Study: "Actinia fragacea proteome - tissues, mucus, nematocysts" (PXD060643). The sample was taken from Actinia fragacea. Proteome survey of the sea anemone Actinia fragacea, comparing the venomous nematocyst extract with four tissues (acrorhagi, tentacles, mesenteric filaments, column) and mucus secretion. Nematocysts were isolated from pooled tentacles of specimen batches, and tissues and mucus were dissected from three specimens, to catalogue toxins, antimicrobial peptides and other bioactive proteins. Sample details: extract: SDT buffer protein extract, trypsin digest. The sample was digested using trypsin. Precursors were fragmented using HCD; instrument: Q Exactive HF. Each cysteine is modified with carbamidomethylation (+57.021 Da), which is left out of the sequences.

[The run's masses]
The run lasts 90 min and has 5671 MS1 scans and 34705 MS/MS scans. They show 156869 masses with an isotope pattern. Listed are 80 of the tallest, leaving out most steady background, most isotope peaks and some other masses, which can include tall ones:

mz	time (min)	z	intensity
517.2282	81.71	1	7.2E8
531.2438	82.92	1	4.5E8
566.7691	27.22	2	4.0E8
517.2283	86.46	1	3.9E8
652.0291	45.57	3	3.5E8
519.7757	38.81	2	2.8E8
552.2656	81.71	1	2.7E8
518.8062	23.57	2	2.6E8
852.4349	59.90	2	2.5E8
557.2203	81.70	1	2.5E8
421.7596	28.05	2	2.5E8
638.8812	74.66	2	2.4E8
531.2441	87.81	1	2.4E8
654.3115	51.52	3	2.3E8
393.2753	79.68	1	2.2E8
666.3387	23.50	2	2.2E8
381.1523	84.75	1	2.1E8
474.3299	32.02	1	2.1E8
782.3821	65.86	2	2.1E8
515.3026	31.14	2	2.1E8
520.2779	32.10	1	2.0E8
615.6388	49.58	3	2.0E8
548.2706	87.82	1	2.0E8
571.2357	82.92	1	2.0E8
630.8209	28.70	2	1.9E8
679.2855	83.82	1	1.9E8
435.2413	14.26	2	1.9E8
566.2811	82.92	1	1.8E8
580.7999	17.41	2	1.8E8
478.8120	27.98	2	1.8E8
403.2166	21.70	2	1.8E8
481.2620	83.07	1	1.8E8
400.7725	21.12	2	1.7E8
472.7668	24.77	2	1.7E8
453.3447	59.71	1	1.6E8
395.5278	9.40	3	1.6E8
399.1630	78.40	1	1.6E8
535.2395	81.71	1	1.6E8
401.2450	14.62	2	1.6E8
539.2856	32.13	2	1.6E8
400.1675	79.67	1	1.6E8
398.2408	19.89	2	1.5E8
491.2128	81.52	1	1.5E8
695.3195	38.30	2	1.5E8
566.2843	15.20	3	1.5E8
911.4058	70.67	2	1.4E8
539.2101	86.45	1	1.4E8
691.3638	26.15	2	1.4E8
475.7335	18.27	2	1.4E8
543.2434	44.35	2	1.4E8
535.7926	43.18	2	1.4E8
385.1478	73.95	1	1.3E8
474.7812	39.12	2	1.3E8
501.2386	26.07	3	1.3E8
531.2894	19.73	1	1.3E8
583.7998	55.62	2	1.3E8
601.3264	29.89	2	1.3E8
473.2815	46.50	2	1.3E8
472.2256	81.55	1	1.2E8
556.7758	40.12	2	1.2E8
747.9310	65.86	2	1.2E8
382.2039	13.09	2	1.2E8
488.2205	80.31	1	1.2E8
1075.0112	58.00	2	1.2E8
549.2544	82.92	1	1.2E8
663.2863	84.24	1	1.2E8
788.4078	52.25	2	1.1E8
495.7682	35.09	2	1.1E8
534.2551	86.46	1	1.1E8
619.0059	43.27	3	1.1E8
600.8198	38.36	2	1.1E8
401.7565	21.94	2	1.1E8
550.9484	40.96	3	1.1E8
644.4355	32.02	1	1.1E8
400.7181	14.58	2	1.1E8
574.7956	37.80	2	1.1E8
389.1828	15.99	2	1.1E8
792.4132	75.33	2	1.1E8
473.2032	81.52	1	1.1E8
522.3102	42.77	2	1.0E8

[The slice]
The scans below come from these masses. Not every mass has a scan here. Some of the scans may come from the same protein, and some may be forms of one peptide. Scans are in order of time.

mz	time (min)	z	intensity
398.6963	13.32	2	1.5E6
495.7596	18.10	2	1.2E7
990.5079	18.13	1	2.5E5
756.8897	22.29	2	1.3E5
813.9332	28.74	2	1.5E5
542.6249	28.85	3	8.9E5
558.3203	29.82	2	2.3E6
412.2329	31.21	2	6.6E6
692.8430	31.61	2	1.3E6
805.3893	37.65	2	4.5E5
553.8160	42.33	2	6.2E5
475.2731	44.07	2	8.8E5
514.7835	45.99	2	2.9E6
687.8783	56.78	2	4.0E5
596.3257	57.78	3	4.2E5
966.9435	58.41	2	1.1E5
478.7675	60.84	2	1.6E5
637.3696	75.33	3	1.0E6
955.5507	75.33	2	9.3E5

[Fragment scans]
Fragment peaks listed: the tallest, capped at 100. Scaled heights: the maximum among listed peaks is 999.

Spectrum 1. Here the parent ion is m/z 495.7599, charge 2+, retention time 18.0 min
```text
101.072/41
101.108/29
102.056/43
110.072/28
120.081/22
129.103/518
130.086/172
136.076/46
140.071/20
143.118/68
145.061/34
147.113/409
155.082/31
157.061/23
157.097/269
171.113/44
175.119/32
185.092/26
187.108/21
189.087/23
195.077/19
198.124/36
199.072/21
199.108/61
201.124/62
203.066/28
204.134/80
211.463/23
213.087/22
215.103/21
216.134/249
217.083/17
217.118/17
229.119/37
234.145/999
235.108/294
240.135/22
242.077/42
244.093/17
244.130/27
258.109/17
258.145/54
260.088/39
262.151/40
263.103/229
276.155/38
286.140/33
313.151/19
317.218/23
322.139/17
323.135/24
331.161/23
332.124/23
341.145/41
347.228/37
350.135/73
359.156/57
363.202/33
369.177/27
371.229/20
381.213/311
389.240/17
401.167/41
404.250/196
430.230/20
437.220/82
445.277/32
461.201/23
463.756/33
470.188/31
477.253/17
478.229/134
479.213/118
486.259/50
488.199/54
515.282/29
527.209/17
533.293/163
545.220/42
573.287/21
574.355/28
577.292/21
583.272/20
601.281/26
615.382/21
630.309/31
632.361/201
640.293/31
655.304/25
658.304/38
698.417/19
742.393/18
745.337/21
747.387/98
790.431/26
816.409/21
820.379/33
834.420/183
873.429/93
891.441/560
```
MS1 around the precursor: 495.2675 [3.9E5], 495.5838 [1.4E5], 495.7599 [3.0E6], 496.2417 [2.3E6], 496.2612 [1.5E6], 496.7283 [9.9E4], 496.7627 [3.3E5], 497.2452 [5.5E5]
Best match: VGSDVEGISK [high]
Identified fragments:
234.15  y2
891.44  y9
129.10  a2
147.11  y1
157.10  b2
216.13  a3
632.36  y6
404.25  y4
834.42  y8
130.09  y1-NH3
533.29  y5
747.39  y7
873.43  y9-H2O
437.22  y9-H2O++
143.12  internal-GI-CO
201.12  internal-IS
359.16  b4
258.15  y5-H2O++
171.11  internal-GI
102.06  imm(E)
242.08  internal-GSD-H2O
341.15  b4-H2O
401.17  internal-DVEG
260.09  internal-GSD
347.23  y3
229.12  internal-VE
145.06  internal-GS
286.14  internal-VEG
101.11  imm(K)
515.28  y5-H2O
203.07  internal-SD
244.13  b3
331.16  a4
187.11  internal-DV-CO
215.10  internal-DV
816.41  y8-H2O
217.12  y2-NH3

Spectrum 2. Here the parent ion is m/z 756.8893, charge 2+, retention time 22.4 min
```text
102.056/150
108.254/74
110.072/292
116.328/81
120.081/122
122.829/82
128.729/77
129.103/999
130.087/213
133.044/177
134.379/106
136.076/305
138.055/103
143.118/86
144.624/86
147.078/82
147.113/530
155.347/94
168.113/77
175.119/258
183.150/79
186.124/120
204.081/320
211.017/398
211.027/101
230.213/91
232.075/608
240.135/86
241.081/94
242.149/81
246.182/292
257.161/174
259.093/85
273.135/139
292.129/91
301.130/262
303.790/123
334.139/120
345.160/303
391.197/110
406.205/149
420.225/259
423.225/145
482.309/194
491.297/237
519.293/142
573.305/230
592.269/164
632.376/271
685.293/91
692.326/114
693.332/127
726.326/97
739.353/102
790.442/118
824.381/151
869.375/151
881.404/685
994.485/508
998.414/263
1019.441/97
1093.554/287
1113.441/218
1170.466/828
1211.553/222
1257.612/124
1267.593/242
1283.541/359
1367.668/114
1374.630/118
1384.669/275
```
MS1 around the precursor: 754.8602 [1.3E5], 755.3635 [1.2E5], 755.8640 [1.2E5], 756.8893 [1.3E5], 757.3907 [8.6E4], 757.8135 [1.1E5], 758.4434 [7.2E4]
Best match: KGAYVIGTCSTEVK [high]
Identified fragments:
129.10  y1-H2O
881.40  y8
147.11  y1
994.49  y9
136.08  imm(Y)
246.18  y2
1093.55  y10
1384.67  y13
632.38  b6
420.23  b4
1267.59  b12
491.30  a5
130.09  y1-NH3
133.04  imm(C(cam))
257.16  b3
824.38  y7
102.06  imm(E)
519.29  b5
186.12  b2
790.44  b8
1367.67  y13-NH3
391.20  internal-GAYV
292.13  internal-GAY
240.14  b3-NH3
168.11  b2-H2O

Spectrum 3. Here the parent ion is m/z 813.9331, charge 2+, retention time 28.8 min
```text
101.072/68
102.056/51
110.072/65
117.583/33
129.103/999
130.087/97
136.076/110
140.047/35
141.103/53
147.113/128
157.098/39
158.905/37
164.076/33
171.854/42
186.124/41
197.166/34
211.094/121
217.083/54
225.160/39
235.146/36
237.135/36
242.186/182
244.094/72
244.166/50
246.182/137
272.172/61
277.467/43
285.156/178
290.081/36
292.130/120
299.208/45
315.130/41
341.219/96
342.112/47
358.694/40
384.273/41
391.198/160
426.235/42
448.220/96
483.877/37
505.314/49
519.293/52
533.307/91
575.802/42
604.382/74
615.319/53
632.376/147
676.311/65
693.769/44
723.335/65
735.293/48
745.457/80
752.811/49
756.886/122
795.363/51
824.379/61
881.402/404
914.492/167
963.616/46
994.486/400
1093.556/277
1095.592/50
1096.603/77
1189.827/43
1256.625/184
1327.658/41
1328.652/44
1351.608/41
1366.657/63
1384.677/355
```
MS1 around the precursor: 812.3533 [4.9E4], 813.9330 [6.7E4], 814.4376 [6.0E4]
Best match: LKGAYVIGTCSTEVK picked at isotope +1 [high]
Identified fragments:
129.10  y1-H2O
881.40  y8
994.49  y9
1384.68  y13
1093.56  y10
1256.63  y11
242.19  b2
391.20  internal-GAYV
632.38  b6
246.18  y2
147.11  y1
756.89  y14++
292.13  internal-GAY
136.08  imm(Y)
130.09  y1-NH3
533.31  b5
745.46  b7
604.38  a6
723.34  y6
1366.66  y13-H2O
824.38  y7
102.06  imm(E)
505.31  a5
299.21  b3
1328.65  y12 13C
575.80  b11++
1327.66  y12
186.12  internal-KG
225.16  b2-NH3

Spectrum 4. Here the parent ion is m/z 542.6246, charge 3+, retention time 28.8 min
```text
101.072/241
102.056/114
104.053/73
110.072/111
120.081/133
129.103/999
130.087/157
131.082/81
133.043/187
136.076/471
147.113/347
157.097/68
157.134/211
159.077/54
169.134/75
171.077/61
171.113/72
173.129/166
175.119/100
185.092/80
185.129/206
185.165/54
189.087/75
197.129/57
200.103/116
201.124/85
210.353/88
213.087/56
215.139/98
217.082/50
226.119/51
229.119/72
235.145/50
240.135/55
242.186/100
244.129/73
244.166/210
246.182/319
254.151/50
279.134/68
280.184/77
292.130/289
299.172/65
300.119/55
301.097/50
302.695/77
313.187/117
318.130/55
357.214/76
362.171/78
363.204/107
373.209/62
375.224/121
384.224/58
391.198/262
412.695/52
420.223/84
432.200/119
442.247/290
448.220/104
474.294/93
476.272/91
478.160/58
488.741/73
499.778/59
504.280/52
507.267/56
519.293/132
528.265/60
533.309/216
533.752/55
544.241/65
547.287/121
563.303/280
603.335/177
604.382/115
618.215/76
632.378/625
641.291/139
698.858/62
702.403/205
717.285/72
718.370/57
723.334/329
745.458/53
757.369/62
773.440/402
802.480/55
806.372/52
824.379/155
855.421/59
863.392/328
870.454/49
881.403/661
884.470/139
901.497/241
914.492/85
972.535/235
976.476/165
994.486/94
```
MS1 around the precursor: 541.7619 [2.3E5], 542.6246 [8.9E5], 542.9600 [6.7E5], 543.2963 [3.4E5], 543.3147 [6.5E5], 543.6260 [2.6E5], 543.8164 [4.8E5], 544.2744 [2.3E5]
Compared with scan 2, the neutral mass is about 113.09 Da heavier. The peaks in common include that scan's y1, y2, y7, y8 and y9. Shifted by that mass: scan 2's b4 to 533.31 (b5 here), b5 to 632.38 (b6 here), b6 to 745.46 (b7 here).
Best match: LKGAYVIGTCSTEVK [high]
Identified fragments:
129.10  y1-H2O
881.40  y8
632.38  b6
136.08  imm(Y)
147.11  y1
723.33  y6
863.39  y8-H2O
246.18  y2
292.13  internal-GAY
563.30  y5
391.20  internal-GAYV
533.31  b5
133.04  imm(C(cam))
976.48  y9-H2O
130.09  y1-NH3
824.38  y7
375.22  y3
547.29  y10++
432.20  y8-H2O++
604.38  a6
102.06  imm(E)
242.19  b2
994.49  y9
476.27  y4
420.22  internal-KGAY
362.17  y6++
357.21  y3-H2O
488.74  y9-H2O++
478.16  internal-CSTE
300.12  internal-STE-H2O
802.48  b8
318.13  internal-STE
745.46  b7
412.70  y7++
806.37  y7-H2O

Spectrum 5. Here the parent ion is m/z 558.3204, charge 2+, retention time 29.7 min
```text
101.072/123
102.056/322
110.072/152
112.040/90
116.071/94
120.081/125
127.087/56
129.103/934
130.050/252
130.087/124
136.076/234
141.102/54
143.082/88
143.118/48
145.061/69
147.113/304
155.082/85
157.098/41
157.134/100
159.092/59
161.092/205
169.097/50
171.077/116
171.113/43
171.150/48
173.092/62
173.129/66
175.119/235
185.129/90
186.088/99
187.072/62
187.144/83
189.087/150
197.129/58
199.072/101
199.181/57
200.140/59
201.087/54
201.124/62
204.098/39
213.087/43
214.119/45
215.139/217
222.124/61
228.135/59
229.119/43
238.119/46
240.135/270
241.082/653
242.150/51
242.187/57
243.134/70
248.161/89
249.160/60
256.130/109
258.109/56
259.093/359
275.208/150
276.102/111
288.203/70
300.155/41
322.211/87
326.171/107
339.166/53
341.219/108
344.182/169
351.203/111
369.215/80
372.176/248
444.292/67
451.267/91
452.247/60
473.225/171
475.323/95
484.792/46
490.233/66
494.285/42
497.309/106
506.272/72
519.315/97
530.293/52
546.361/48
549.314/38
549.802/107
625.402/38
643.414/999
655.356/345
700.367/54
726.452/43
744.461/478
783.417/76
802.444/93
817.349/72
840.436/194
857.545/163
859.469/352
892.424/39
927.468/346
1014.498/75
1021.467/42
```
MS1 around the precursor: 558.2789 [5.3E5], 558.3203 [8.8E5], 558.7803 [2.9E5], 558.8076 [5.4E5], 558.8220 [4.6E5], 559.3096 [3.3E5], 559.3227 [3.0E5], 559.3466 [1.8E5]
Best match: [Acetyl]-SELTPASIKK [high]
Identified fragments:
643.41  y6
129.10  y1-H2O
241.08  b2-H2O
744.46  y7
259.09  b2
102.06  a1
147.11  y1
130.05  b1
372.18  b3
473.23  b4
344.18  a3
857.55  y8
275.21  y2
130.09  y1-NH3
256.13  internal-PAS
549.80  prec-NH3++
497.31  internal-PASIK
475.32  y4
322.21  y6++
369.22  internal-PASI
546.36  y5
484.79  y9-H2O++
238.12  internal-PAS-H2O
726.45  y7-H2O
625.40  y6-H2O
549.31  prec-H2O++

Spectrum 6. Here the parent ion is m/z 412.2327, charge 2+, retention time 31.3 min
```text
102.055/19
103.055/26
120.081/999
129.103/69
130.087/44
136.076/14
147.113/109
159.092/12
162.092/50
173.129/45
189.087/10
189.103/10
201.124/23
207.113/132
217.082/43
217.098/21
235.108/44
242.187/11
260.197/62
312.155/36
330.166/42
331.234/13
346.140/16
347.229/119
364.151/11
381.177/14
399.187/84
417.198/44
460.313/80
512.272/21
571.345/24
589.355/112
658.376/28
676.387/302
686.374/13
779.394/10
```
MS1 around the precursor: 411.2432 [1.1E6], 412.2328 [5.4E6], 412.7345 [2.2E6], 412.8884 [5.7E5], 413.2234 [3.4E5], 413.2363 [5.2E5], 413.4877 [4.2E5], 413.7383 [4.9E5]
Best match: FSELVTK [medium]
Identified fragments:
120.08  imm(F)
676.39  y6
207.11  a2
347.23  y3
589.36  y5
147.11  y1
460.31  y4
129.10  y1-H2O
173.13  internal-VT-CO
130.09  y1-NH3
235.11  b2
217.08  internal-SE
330.17  internal-SEL
312.16  internal-SEL-H2O
658.38  y6-H2O
571.35  y5-H2O
201.12  internal-VT
217.10  b2-H2O
102.06  imm(E)
346.14  b3-H2O
364.15  b3
189.09  internal-SE-CO

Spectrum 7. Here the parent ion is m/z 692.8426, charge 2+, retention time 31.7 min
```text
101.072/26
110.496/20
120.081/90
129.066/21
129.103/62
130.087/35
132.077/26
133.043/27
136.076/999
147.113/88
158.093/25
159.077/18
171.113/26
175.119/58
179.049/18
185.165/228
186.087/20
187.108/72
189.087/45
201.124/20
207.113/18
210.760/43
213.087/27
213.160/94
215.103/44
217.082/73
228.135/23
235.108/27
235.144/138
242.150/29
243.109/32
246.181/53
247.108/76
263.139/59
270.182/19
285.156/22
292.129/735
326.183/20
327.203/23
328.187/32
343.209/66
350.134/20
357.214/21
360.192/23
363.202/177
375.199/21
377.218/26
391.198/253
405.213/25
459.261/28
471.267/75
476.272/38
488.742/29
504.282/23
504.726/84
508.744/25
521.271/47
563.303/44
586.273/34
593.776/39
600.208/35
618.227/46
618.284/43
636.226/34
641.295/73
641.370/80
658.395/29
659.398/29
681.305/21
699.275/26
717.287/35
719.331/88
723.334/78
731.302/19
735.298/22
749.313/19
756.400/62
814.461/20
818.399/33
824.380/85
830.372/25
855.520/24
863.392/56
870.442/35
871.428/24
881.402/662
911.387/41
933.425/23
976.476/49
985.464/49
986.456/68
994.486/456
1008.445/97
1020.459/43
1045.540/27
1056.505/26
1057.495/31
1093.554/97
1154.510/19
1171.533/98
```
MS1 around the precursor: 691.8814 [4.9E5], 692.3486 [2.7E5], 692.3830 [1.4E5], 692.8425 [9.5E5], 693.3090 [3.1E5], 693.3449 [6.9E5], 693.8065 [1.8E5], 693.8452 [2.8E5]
Compared with scan 2, this peptide measures about 128.09 Da lighter. Shared peaks include that scan's y1, y2, y7, y8, y9 and y10. Moved by the same mass: that scan's b3 to 129.07 (b2 here), b4 to 292.13 (b3 here), b5 to 391.20 (b4 here), b6 to 504.28 (b5 here).
Best match: GAYVIGTCSTEVK [high]
Identified fragments:
136.08  imm(Y)
292.13  b3
881.40  y8
994.49  y9
391.20  b4
185.17  internal-VI-CO
363.20  a4
235.14  internal-YV-CO
1093.55  y10
213.16  internal-VI
147.11  y1
824.38  y7
723.33  y6
129.10  y1-H2O
263.14  internal-YV
863.39  y8-H2O
246.18  y2
976.48  y9-H2O
189.09  internal-ST
563.30  y5
476.27  y4
130.09  y1-NH3
488.74  y9-H2O++
133.04  imm(C(cam))
235.11  internal-AY
101.07  a2
171.11  internal-IG
504.28  b5
129.07  b2
357.21  y3-H2O
270.18  internal-VIG
207.11  internal-AY-CO
159.08  internal-GT
Probably co-isolated: DVYPTECPNYK/2 at m/z 693.31, with b2 215.10, y4 521.27, y5 681.31, y7 911.39, y8 1008.45

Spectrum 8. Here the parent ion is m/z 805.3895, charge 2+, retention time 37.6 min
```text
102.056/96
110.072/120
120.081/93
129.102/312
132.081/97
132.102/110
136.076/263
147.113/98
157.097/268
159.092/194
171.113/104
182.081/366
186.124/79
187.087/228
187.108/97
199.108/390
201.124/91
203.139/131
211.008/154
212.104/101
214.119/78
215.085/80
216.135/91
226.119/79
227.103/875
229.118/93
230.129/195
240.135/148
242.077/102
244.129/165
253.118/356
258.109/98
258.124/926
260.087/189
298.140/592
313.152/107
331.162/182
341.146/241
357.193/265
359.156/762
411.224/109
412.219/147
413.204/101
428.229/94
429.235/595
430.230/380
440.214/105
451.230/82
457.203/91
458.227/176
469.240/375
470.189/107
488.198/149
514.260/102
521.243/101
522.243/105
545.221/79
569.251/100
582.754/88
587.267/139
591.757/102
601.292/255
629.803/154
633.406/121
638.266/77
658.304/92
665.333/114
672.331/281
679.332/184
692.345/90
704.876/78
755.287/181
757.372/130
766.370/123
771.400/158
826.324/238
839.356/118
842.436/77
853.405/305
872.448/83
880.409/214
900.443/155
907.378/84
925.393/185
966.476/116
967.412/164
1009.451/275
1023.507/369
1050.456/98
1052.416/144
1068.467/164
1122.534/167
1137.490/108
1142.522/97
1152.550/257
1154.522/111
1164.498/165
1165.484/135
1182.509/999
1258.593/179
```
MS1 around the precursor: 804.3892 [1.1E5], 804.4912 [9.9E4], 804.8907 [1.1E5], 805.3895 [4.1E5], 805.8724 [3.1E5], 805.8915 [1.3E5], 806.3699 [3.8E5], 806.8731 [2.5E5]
Against scan 1, this peptide measures about 619.26 Da heavier. Shared peaks include scan 1's b2, b3 and b4. Shifted by that mass: that scan's y1 to 766.37 (y7 here), y2 to 853.41 (y8 here), y4 to 1023.51 (y10 here), y5 to 1152.55 (y11 here).
Best match: VGSDVEGISKGDNVAY [high]
Identified fragments:
359.16  b4
430.23  a5
1023.51  y10
182.08  y1
253.12  y2
129.10  a2
853.41  y8
157.10  b2
136.08  imm(Y)
1152.55  y11
341.15  b4-H2O
260.09  internal-GSD
679.33  b14++
331.16  a4
1258.59  b13
458.23  b5
244.13  b3
629.80  b13++
587.27  b6
757.37  b8
766.37  y7
440.21  b5-H2O
242.08  internal-GSD-H2O
569.25  b6-H2O
102.06  imm(E)
216.14  a3
226.12  b3-H2O

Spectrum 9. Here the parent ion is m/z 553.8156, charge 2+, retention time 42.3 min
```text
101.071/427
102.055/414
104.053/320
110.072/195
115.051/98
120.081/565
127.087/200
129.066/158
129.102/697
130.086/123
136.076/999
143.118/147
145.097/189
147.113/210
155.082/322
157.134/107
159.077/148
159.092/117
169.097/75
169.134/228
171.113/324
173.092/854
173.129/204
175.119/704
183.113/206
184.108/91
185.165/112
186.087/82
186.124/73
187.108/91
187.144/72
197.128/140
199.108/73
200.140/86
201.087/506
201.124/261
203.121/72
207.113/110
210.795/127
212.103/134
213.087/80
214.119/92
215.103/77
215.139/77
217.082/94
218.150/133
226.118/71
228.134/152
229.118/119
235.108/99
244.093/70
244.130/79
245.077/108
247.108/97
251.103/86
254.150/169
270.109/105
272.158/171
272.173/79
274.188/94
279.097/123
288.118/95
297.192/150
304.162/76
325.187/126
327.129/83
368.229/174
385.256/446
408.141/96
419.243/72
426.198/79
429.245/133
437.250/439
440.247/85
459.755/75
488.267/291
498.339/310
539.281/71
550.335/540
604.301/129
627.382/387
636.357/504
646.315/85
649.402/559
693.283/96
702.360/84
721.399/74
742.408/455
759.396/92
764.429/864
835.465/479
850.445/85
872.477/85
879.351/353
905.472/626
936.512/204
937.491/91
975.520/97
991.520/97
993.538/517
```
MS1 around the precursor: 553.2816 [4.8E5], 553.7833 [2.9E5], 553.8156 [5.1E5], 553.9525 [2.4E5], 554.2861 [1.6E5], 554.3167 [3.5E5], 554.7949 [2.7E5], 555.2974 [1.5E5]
Best match: LGTADVIYVR [high]
Identified fragments:
136.08  imm(Y)
764.43  y6
175.12  y1
649.40  y5
550.34  y4
993.54  y9
835.47  y7
437.25  y3
171.11  b2
488.27  y9-H2O++
936.51  y8
272.16  b3
254.15  b3-H2O
143.12  a2
325.19  b4-H2O
270.11  internal-TAD-H2O
975.52  y9-H2O
288.12  internal-TAD
274.19  y2
459.76  y8-H2O++
419.24  y3-H2O
539.28  b6-H2O

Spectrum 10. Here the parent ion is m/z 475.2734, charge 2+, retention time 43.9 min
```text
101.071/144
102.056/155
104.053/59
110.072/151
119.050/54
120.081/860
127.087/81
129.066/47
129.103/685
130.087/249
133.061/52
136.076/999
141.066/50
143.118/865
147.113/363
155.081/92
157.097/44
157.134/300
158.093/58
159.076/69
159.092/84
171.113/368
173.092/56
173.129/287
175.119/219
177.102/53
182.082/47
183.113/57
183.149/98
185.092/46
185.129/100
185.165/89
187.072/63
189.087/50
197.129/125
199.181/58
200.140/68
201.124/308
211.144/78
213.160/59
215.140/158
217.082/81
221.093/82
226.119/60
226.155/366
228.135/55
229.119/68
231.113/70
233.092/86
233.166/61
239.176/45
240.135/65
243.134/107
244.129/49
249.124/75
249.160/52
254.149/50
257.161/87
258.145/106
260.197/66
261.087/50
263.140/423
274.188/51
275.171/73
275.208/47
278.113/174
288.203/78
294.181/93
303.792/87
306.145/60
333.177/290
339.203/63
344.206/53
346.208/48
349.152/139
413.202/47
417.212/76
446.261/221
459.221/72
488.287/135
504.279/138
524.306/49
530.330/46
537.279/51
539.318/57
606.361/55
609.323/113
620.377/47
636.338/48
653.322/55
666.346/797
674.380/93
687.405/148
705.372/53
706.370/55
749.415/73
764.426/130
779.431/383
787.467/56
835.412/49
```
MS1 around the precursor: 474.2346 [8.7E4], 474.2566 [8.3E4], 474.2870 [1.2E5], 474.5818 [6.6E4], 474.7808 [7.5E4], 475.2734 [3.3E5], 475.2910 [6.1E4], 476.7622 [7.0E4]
Best match: GLIGYLGEK [high]
Identified fragments:
136.08  imm(Y)
143.12  a2
666.35  y6
129.10  y1-H2O
779.43  y7
171.11  b2
147.11  y1
333.18  y3
130.09  y1-NH3
446.26  y4
102.06  imm(E)
504.28  b5
609.32  y5
258.15  y2-H2O
674.38  b7

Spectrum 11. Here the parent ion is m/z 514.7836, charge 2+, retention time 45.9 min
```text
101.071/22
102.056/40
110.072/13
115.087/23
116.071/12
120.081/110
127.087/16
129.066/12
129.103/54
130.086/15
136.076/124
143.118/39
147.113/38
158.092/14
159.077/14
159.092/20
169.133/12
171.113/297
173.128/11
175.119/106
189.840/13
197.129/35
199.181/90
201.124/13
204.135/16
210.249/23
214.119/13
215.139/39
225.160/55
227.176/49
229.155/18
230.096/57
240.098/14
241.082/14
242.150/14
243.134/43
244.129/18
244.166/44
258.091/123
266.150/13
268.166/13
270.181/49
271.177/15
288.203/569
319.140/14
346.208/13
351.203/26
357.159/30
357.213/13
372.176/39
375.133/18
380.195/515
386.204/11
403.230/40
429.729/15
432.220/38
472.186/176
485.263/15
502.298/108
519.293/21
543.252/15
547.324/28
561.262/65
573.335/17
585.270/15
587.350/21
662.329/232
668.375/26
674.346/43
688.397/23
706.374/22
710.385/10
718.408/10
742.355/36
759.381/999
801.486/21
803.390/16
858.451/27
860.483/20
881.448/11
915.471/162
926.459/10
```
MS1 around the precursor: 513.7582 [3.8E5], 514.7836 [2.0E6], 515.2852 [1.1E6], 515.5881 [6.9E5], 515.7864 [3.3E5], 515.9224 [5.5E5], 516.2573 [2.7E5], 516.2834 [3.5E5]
Best match: IGVPCVDLR [high]
Identified fragments:
759.38  y6
288.20  y2
380.20  y6++
171.11  b2
662.33  y5
472.19  internal-PCVD
915.47  y8
258.09  internal-PC
502.30  y4
175.12  y1
230.10  internal-PC-CO
270.18  b3
403.23  y3
143.12  a2
742.36  y6-NH3
197.13  internal-VP
357.16  internal-VPC
858.45  y7
375.13  internal-CVD
585.27  internal-PCVDL
429.73  y7++
271.18  y2-NH3
158.09  y1-NH3
169.13  internal-VP-CO
386.20  y3-NH3
Probably co-isolated: IEELEQELEQER/3 at m/z 515.59, with b2 243.13, b3 372.18, y3 432.22, b4 485.26, y4 561.26, y5 674.35, y6 803.39

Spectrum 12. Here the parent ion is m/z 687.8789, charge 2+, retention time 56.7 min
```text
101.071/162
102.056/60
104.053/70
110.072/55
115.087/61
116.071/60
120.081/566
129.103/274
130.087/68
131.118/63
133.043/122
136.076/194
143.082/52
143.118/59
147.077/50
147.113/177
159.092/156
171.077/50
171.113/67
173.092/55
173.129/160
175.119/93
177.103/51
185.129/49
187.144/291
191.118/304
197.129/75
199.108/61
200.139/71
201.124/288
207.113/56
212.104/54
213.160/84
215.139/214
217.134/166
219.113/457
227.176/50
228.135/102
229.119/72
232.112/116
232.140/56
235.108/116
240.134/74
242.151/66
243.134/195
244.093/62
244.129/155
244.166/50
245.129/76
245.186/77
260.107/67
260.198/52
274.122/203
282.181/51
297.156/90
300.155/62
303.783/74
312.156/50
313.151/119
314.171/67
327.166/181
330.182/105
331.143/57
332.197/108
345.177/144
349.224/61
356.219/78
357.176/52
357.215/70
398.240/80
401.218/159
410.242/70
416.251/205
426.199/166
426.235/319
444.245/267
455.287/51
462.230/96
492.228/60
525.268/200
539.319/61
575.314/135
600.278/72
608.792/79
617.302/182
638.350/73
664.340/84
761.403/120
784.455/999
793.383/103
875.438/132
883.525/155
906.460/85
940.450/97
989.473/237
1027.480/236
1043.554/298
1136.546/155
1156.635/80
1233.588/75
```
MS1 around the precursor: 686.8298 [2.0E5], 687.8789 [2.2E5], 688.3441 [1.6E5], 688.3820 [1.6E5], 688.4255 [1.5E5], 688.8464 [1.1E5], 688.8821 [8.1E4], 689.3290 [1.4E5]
Best match: none found

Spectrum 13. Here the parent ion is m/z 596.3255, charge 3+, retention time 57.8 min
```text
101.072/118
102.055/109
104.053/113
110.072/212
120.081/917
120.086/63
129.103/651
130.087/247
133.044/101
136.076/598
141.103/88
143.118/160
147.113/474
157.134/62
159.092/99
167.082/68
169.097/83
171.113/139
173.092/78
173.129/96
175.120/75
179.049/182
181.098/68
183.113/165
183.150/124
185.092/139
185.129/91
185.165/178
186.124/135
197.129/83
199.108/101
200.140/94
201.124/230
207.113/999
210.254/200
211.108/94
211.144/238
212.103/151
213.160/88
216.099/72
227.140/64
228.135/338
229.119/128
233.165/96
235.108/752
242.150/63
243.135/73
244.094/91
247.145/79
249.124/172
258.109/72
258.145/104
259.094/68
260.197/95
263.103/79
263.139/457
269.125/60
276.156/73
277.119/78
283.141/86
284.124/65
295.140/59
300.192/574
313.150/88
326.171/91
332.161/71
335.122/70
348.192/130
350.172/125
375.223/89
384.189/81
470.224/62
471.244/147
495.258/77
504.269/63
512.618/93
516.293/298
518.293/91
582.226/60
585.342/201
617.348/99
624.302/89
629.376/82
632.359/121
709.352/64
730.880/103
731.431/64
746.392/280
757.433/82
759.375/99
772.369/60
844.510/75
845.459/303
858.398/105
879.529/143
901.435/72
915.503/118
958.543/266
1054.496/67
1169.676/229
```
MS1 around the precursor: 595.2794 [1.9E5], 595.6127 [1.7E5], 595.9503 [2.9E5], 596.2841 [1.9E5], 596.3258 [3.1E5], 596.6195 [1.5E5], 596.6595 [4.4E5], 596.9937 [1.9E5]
Best match: YAPNTAPLDIVKDIEK [high]
Identified fragments:
207.11  a2
235.11  b2
129.10  y1-H2O
136.08  imm(Y)
147.11  y1
130.09  y1-NH3
1169.68  y10
585.34  y10++
632.36  y5
102.06  imm(E)
258.15  y2-H2O
326.17  internal-PLD
518.29  y14+++
313.15  internal-PNT
283.14  internal-APN
384.19  internal-APNT
844.51  y7
276.16  y2
332.16  b3
731.43  y6
504.27  y4
295.14  internal-PNT-H2O

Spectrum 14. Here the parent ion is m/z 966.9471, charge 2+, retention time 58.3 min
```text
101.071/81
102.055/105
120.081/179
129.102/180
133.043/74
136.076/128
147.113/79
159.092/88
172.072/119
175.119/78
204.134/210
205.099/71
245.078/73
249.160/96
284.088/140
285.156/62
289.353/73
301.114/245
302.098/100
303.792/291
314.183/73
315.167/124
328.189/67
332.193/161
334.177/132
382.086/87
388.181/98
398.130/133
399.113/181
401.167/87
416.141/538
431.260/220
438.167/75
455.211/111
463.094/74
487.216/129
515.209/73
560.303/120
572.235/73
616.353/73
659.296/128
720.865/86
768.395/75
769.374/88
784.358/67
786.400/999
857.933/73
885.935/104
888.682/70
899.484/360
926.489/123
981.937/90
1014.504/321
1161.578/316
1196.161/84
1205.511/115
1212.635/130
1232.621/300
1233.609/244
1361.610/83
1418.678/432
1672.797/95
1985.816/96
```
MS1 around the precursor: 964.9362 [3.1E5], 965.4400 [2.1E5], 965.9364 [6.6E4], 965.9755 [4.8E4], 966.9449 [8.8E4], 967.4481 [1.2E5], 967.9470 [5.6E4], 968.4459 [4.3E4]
Best match: NGEDVGEAFDLPEEVQGK [high]
Identified fragments:
786.40  y7
416.14  b4
1418.68  y13
899.48  y8
1014.50  y9
1161.58  y10
1232.62  y11
301.11  b3
431.26  y4
204.13  y2
399.11  b4-NH3
129.10  y1-H2O
120.08  imm(F)
332.19  y3
284.09  b3-NH3
398.13  b4-H2O
487.22  a5
315.17  y3-NH3
560.30  y5
172.07  b2
455.21  internal-DLPE
102.06  imm(E)
302.10  internal-GED
769.37  y7-NH3
401.17  internal-GEDV
101.07  imm(Q)
147.11  y1
768.40  y7-H2O
314.18  y3-H2O
245.08  internal-ED
515.21  b5
572.24  b6
285.16  internal-VQG

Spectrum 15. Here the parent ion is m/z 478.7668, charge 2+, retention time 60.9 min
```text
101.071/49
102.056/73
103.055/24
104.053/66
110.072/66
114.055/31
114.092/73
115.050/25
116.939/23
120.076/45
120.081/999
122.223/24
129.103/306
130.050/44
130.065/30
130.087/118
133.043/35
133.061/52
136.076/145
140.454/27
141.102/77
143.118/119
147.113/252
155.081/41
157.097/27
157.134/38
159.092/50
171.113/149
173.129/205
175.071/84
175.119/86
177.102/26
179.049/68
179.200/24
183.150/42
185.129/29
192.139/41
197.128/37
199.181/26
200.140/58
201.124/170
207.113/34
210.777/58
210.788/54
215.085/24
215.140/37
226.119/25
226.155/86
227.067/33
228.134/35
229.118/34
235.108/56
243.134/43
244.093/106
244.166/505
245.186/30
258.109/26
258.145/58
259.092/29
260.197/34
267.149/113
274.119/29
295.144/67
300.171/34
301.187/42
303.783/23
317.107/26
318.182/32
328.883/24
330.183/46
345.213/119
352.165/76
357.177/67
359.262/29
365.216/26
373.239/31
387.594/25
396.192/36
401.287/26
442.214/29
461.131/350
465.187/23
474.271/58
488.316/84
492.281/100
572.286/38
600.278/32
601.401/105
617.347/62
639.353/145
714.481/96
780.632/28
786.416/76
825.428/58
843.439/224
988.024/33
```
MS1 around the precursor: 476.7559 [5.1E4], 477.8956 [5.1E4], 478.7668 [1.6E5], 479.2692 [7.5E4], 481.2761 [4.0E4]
Best match: LGFFFTPK [high]
Identified fragments:
120.08  imm(F)
244.17  y2
129.10  y1-H2O
147.11  y1
843.44  y7
171.11  b2
639.35  y5
143.12  a2
345.21  y3
130.09  y1-NH3
492.28  y4
226.16  y2-H2O
352.17  internal-GFF
786.42  y6
825.43  y7-H2O
474.27  y4-H2O
396.19  internal-FFT
300.17  b3-H2O
318.18  b3
442.21  internal-FFF

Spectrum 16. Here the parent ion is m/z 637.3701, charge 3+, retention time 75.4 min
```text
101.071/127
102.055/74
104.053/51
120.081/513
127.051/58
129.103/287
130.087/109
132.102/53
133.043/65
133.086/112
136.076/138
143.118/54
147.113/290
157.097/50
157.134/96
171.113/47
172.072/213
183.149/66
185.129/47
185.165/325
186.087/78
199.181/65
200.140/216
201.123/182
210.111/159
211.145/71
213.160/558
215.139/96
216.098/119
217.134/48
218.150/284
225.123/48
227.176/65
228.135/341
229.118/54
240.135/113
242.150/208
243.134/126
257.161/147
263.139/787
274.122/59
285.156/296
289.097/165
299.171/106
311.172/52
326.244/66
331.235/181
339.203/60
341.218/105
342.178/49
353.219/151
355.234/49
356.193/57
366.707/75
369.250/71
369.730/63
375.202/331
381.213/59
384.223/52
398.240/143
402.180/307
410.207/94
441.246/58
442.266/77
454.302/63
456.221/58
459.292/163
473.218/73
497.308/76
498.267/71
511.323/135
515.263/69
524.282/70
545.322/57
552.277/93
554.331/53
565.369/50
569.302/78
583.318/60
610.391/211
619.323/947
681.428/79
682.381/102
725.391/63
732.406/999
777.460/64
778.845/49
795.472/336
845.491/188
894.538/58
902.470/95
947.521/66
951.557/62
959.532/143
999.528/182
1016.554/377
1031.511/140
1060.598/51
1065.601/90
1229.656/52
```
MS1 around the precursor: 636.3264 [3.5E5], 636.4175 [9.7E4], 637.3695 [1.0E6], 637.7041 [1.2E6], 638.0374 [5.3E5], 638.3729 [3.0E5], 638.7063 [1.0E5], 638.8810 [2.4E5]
Best match: VLIQGVAGGVGNLLCQLAK [high]
Identified fragments:
732.41  y6
619.32  y5
213.16  b2
1016.55  y9
228.14  internal-NL
795.47  b9
185.17  a2
402.18  internal-LCQ
285.16  internal-QGV
147.11  y1
129.10  y1-H2O
218.15  y2
200.14  y2-H2O
172.07  internal-GN
610.39  b6
242.15  internal-IQ
845.49  y7
201.12  y2-NH3
999.53  y9-NH3
331.24  y3
289.10  internal-CQ
459.29  y4
959.53  y8
398.24  internal-IQGV
511.32  b5
101.07  imm(Q)
130.09  y1-NH3
299.17  internal-IQG
341.22  internal-NLL
157.13  internal-LA-CO
1065.60  b12
681.43  b7
186.09  internal-QG
442.27  y4-NH3
366.71  y6++
473.22  internal-CQLA
515.26  internal-LLCQ
326.24  b3
227.18  internal-LI
133.04  imm(C(cam))
199.18  internal-LI-CO
777.46  b9-H2O
454.30  b4
951.56  b11
274.12  internal-LC
894.54  b10
356.19  internal-QGVA
143.12  internal-VA-CO
384.22  internal-VGNL
1229.66  y12
157.10  internal-GV
355.23  internal-LIQ
185.13  internal-LA
171.11  internal-VA

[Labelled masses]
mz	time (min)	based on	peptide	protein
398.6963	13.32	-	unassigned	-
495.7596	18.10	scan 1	VGSDVEGISK	Uncharacterized protein LOC116307088 (A0A6P8J0U0)
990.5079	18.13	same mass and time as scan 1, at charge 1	VGSDVEGISK	Uncharacterized protein LOC116307088 (A0A6P8J0U0)
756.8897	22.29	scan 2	KGAYVIGTCSTEVK	Uncharacterized protein LOC116307088 (A0A6P8J0U0)
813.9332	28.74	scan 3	LKGAYVIGTCSTEVK picked at isotope +1	Uncharacterized protein LOC116307088 (A0A6P8J0U0)
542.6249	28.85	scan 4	LKGAYVIGTCSTEVK	Uncharacterized protein LOC116307088 (A0A6P8J0U0)
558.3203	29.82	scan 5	[Acetyl]-SELTPASIKK	Heterogeneous nuclear ribonucleoprotein U-like protein 1 (A0A6P8IS67)
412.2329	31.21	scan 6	FSELVTK (uncertain)	receptor protein-tyrosine kinase (A0A6P8I9C8), if the peptide is right
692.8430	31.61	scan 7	GAYVIGTCSTEVK	Uncharacterized protein LOC116307088 (A0A6P8J0U0)
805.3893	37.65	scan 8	VGSDVEGISKGDNVAY	Uncharacterized protein LOC116307088 (A0A6P8J0U0)
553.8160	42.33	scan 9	LGTADVIYVR	THO complex subunit 4-like (A0A6P8I7P6)
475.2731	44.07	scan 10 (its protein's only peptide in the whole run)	GLIGYLGEK	Zinc finger protein 622-like (A0A6P8IUQ1) (rests on one peptide)
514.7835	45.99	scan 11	IGVPCVDLR	Glutamate carboxypeptidase 2-like (A0A6P8J6K6)
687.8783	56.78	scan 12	unassigned	-
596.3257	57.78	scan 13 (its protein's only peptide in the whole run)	YAPNTAPLDIVKDIEK	Glutathione peroxidase (A0A6P8IP98) (rests on one peptide)
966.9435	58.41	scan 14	NGEDVGEAFDLPEEVQGK	Heterogeneous nuclear ribonucleoprotein U-like protein 1 (A0A6P8IS67)
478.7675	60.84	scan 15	LGFFFTPK	receptor protein-tyrosine kinase (A0A6P8I9C8)
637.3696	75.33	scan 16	VLIQGVAGGVGNLLCQLAK	Uncharacterized protein LOC116307088 (A0A6P8J0U0)
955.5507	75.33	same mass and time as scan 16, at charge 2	VLIQGVAGGVGNLLCQLAK	Uncharacterized protein LOC116307088 (A0A6P8J0U0)

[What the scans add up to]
- Scans 1, 2, 3, 4, 7, 8 and 16: 6 peptides of Uncharacterized protein LOC116307088 (LOC116307088, A0A6P8J0U0, Actinia tenebrosa). These scans cover residues 102-117 and 174-207 of its 354 residues.
- Scans 5 and 14: 2 peptides of Heterogeneous nuclear ribonucleoprotein U-like protein 1 (LOC116303734, A0A6P8IS67, Actinia tenebrosa). These scans cover residues 2-11 and 347-364 of its 842 residues.